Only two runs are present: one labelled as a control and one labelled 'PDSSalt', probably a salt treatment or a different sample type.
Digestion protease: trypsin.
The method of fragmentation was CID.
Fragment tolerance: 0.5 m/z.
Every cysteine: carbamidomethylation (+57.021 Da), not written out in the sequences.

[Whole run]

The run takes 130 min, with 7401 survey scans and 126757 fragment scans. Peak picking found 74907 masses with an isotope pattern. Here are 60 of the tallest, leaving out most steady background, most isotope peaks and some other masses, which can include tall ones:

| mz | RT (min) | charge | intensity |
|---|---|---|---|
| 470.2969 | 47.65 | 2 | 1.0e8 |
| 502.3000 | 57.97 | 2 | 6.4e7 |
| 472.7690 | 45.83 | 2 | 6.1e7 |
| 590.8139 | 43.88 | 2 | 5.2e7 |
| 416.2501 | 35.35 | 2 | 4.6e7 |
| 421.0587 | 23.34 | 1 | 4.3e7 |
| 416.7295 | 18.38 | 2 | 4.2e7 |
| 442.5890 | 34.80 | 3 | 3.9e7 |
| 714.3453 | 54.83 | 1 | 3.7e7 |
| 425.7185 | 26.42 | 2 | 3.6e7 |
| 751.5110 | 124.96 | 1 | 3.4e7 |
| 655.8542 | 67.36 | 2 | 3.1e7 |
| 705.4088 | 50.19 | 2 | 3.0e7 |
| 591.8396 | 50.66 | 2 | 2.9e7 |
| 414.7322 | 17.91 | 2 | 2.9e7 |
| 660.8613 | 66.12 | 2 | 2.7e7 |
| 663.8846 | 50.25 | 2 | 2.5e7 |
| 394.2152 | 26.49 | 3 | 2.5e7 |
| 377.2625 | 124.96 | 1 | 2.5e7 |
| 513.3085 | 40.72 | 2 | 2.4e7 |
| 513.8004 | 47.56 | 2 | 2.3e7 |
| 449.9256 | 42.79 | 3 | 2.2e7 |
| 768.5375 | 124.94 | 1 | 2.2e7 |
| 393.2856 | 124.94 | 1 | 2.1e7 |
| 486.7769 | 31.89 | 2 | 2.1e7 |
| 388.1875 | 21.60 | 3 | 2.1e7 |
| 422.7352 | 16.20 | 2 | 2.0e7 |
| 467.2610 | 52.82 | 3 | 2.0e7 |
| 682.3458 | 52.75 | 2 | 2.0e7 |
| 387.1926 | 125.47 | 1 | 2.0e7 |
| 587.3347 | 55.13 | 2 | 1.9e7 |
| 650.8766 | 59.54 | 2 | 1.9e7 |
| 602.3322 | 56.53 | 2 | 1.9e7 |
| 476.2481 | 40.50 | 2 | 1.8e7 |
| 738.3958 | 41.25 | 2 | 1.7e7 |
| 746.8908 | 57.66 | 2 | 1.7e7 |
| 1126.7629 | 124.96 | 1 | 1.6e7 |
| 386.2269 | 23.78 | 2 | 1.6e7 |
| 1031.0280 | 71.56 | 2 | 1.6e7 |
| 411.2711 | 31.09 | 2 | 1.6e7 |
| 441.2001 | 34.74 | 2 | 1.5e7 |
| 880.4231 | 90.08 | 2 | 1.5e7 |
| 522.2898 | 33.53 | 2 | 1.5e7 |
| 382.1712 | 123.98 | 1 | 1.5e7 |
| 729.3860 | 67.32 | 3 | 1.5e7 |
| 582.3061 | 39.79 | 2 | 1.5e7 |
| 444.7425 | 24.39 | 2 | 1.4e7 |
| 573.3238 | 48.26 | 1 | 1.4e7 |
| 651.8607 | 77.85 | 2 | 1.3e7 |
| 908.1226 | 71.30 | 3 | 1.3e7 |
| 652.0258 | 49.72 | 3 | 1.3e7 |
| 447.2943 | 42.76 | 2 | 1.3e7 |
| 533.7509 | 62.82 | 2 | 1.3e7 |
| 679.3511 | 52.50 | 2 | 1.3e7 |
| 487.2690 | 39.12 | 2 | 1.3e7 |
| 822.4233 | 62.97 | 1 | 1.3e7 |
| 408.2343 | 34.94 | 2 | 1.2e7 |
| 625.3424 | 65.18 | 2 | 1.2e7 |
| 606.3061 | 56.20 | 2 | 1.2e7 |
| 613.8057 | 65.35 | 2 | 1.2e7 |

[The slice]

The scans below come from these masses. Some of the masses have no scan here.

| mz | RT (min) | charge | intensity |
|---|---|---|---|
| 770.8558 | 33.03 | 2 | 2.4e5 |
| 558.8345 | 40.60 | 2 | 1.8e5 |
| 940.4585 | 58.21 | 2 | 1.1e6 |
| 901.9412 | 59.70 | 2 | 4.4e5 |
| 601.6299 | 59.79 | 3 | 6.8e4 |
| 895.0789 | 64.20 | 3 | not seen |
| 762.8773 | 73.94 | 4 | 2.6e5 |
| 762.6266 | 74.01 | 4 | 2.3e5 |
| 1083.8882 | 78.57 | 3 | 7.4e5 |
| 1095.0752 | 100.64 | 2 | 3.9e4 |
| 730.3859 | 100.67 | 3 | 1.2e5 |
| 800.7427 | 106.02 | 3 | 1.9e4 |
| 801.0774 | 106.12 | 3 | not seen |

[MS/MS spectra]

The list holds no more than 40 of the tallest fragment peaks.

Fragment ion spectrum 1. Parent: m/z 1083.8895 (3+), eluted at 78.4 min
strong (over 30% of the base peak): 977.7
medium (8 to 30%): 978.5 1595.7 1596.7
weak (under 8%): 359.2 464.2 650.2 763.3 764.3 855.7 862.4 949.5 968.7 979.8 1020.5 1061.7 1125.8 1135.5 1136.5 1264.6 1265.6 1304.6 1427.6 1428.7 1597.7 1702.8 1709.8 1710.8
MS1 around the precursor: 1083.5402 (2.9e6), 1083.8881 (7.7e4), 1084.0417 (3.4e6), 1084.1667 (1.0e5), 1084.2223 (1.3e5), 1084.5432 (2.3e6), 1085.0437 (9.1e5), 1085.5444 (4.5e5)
Top candidate: GQDATGEEVIKPYTPTTLDSDLGNFQLVIK
ID confidence: 0.60
Close rivals: something else (confidence 0.40)
Assignments: no ion series assigned

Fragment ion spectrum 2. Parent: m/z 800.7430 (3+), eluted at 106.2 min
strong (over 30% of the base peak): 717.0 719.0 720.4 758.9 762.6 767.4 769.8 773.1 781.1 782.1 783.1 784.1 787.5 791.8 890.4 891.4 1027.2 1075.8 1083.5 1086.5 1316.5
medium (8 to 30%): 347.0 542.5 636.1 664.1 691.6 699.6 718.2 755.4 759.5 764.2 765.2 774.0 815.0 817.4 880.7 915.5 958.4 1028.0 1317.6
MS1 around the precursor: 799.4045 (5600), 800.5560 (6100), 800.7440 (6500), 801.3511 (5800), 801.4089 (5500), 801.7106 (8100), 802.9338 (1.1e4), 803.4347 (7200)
Top candidate: DIYDIYSFSVIPAVGELVAGDR as its M+1 isotope
ID confidence: 0.85
Close rivals: something else (confidence 0.15)
Assignments: 347.0 y3, 759.5 y7, 915.5 y9, 1083.5 y11, 542.5 y11++, 691.6 y14++, 890.4 y17++, 783.1 b6, 1316.5 b11, 1027.2 b19++, 765.2 b6-H2O or y15++, 1086.5 y20++ or b9-H2O, 784.1 b6 13C, 1317.6 b11 13C

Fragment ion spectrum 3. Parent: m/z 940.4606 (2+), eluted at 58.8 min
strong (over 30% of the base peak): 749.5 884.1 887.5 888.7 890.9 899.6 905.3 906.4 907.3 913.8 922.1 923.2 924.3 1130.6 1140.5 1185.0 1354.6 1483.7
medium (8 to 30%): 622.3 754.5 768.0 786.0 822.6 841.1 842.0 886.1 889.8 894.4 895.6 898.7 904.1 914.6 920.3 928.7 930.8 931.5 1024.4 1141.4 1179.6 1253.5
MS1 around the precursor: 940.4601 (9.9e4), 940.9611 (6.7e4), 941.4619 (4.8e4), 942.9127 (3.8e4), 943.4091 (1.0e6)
Top candidate: LPSVETLGCTTVICSDK
ID confidence: 0.99
Assignments: 622.3 y5, 822.6 y7, 923.2 y8, 1140.5 y10, 1253.5 y11, 1354.6 y12, 1483.7 y13, 884.1 y16++, 931.5 prec-H2O++, 924.3 y8 13C, 1141.4 y10 13C

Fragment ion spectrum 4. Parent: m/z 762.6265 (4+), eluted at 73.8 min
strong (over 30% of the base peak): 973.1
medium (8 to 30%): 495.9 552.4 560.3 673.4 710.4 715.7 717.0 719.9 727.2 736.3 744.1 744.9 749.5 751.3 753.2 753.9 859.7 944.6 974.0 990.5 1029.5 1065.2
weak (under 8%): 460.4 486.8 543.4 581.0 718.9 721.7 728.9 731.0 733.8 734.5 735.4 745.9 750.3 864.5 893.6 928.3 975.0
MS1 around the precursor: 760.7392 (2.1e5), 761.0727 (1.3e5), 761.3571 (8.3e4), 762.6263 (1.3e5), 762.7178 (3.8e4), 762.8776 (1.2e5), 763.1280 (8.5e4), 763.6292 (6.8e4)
Top candidate: LHAQALTLAALGCSALVEYYDHQSGSGSK
ID confidence: 0.90
Assignments: 728.9 y13++, 864.5 y16++, 944.6 y17++, 973.1 y18++, 1029.5 y19++, 460.4 b9++, 990.5 b10, 495.9 b10++, 552.4 b11++, 581.0 b12++, 731.0 b15-H2O++

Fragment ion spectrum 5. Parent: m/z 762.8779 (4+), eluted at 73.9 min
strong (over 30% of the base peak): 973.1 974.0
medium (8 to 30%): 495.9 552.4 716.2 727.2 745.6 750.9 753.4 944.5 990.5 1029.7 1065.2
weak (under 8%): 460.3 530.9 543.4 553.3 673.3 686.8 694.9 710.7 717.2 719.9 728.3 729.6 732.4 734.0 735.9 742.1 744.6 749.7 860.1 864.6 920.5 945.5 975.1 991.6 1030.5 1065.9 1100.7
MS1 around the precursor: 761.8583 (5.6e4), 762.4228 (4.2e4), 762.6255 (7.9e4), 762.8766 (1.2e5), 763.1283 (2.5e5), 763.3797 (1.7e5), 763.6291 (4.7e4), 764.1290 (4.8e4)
Top candidate: LHAQALTLAALGCSALVEYYDHQSGSGSK as its M+1 isotope
ID confidence: 0.90
Assignments: 864.6 y16++, 944.5 y17++, 973.1 y18++, 1029.7 y19++, 1100.7 y21++, 460.3 b9++, 990.5 b10, 495.9 b10++, 552.4 b11++, 991.6 b10 13C

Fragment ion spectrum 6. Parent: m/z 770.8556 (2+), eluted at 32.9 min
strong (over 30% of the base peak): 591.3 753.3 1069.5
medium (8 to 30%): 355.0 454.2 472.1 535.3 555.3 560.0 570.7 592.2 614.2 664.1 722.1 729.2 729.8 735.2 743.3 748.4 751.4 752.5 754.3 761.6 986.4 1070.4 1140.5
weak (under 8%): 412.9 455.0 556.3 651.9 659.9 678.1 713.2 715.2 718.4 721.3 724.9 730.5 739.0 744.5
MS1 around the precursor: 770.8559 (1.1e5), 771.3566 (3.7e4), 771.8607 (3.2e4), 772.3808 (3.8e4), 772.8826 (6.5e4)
Top candidate: VDVSAPEQCPPEGR
ID confidence: 0.99
Assignments: 555.3 y5, 715.2 y6, 1069.5 y9, 535.3 y9++, 1140.5 y10, 570.7 y10++, 614.2 y11++, 721.3 y13++, 472.1 b5, 986.4 b9, 454.2 b5-H2O, 556.3 y5 13C, 1070.4 y9 13C

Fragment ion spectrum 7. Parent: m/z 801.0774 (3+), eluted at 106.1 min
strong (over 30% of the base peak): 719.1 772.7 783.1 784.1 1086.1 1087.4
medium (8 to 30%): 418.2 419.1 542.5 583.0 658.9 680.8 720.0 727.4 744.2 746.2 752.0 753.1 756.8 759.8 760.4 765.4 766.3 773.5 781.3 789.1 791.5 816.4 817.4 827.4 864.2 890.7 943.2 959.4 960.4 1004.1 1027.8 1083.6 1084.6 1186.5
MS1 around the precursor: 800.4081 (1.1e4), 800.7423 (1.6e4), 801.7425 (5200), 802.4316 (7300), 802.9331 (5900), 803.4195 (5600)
Top candidate: DIYDIYSFSVIPAVGELVAGDR as its M+2 isotope
ID confidence: 0.85
Close rivals: something else (confidence 0.15)
Assignments: 418.2 y4, 816.4 y8, 1083.6 y11, 542.5 y11++, 890.7 y17++, 1086.1 y20++, 658.9 b11++, 765.4 y15++ or b6-H2O, 1084.6 y11 13C

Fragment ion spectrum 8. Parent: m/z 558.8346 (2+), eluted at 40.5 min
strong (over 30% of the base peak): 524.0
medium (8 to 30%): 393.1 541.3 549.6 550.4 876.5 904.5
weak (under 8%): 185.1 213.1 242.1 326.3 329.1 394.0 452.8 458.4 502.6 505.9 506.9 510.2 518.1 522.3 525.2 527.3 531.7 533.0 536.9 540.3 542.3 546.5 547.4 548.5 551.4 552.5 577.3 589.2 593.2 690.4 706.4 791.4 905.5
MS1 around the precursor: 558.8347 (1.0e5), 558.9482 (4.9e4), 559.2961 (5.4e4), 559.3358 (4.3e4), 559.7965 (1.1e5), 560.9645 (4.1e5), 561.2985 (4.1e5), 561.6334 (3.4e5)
Top candidate: IVLTISNAASK
ID confidence: 0.99
Assignments: 577.3 y6, 690.4 y7, 791.4 y8, 904.5 y9, 452.8 y9++, 213.1 b2, 326.3 b3, 540.3 b5, 522.3 b5-H2O, 185.1 a2, 549.6 prec-H2O++, 905.5 y9 13C

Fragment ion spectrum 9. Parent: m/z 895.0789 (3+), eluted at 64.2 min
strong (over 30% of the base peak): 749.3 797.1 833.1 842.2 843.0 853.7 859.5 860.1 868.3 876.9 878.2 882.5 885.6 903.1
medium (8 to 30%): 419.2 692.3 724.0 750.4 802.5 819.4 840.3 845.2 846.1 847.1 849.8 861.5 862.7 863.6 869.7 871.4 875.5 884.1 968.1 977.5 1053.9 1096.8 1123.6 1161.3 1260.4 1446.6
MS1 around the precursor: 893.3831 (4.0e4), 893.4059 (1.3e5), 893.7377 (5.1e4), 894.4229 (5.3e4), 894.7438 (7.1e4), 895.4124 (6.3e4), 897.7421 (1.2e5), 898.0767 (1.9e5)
Top candidate: LADCASSNPAESEIFIVEGDSAGGSAK as its M+1 isotope
ID confidence: 0.90
Assignments: 419.2 y5, 692.3 y8, 749.3 y9, 878.2 y10, 977.5 y11, 884.1 y18++, 819.4 b8, 797.1 b15++, 853.7 b16++, 903.1 b17++, 1053.9 b20++, 1096.8 b21++, 1161.3 b23++, 1123.6 b22-H2O++, 750.4 y9 13C

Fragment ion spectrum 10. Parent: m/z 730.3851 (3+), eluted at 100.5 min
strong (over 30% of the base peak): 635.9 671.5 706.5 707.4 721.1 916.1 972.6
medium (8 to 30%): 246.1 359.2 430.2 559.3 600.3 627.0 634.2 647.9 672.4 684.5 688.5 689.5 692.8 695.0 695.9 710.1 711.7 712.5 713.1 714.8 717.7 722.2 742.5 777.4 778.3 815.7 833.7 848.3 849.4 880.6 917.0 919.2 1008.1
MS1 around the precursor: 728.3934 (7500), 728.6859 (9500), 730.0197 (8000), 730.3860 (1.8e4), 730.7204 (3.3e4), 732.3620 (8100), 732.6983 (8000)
Top candidate: LTELALDSADAVAAAAFEALAR
ID confidence: 0.90
Assignments: 246.1 y2, 359.2 y3, 430.2 y4, 559.3 y5, 777.4 y7, 717.7 y15++, 600.3 b12++, 635.9 b13++, 671.5 b14++, 742.5 b16++, 880.6 b18++, 916.1 b19++, 972.6 b20++, 1008.1 b21++, 627.0 b13-H2O++, 706.5 y6 or b15++

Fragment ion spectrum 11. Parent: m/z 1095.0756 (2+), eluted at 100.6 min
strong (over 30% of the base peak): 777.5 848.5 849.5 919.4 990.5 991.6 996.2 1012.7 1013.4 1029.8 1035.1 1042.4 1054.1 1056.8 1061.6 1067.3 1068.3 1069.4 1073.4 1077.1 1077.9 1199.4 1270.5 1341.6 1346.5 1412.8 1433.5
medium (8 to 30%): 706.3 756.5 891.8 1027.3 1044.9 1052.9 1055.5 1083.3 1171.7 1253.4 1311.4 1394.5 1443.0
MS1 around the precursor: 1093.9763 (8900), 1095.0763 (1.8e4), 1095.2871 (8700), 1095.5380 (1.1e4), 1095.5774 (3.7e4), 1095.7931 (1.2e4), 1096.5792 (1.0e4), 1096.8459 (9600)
Top candidate: LTELALDSADAVAAAAFEALAR
ID confidence: 0.90
Assignments: 706.3 y6, 777.5 y7, 848.5 y8, 919.4 y9, 990.5 y10, 1346.5 y14, 1433.5 y15, 756.5 b7, 1199.4 b12, 1270.5 b13, 1341.6 b14, 1412.8 b15, 1394.5 b15-H2O, 1171.7 a12, 849.5 y8 13C, 991.6 y10 13C

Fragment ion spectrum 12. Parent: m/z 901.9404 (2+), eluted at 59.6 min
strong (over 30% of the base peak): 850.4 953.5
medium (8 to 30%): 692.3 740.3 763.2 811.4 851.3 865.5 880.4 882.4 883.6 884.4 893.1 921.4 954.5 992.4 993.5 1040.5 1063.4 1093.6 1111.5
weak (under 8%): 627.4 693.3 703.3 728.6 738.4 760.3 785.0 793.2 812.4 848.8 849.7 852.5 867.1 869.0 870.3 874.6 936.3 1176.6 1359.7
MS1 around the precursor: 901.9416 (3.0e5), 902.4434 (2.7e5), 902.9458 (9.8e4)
Top candidate: LQQQELAAASASADALSE
ID confidence: 0.90
Assignments: 692.3 y7, 763.2 y8, 850.4 y9, 921.4 y10, 992.4 y11, 1063.4 y12, 1176.6 y13, 627.4 b5, 740.3 b6, 811.4 b7, 882.4 b8, 953.5 b9, 1040.5 b10, 1111.5 b11, 865.5 b8-NH3, 936.3 b9-NH3, 1093.6 b11-H2O, 893.1 prec-H2O++, 693.3 y7 13C, 812.4 b7 13C, 851.3 y9 13C, 883.6 b8 13C, 954.5 b9 13C, 993.5 y11 13C

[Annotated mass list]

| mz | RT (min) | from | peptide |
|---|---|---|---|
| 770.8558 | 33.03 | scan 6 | VDVSAPEQCPPEGR |
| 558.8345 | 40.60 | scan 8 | IVLTISNAASK |
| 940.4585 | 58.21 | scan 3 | LPSVETLGCTTVICSDK |
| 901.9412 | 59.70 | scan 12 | LQQQELAAASASADALSE |
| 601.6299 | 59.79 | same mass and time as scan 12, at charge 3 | LQQQELAAASASADALSE |
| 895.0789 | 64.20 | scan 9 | LADCASSNPAESEIFIVEGDSAGGSAK as its M+1 isotope |
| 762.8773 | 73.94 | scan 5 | LHAQALTLAALGCSALVEYYDHQSGSGSK as its M+1 isotope |
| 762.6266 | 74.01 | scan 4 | LHAQALTLAALGCSALVEYYDHQSGSGSK |
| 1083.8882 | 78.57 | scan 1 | GQDATGEEVIKPYTPTTLDSDLGNFQLVIK (uncertain) |
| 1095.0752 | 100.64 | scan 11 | LTELALDSADAVAAAAFEALAR |
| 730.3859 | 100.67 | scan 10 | LTELALDSADAVAAAAFEALAR |
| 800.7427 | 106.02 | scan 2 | DIYDIYSFSVIPAVGELVAGDR as its M+1 isotope |
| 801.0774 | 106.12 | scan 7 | DIYDIYSFSVIPAVGELVAGDR as its M+2 isotope |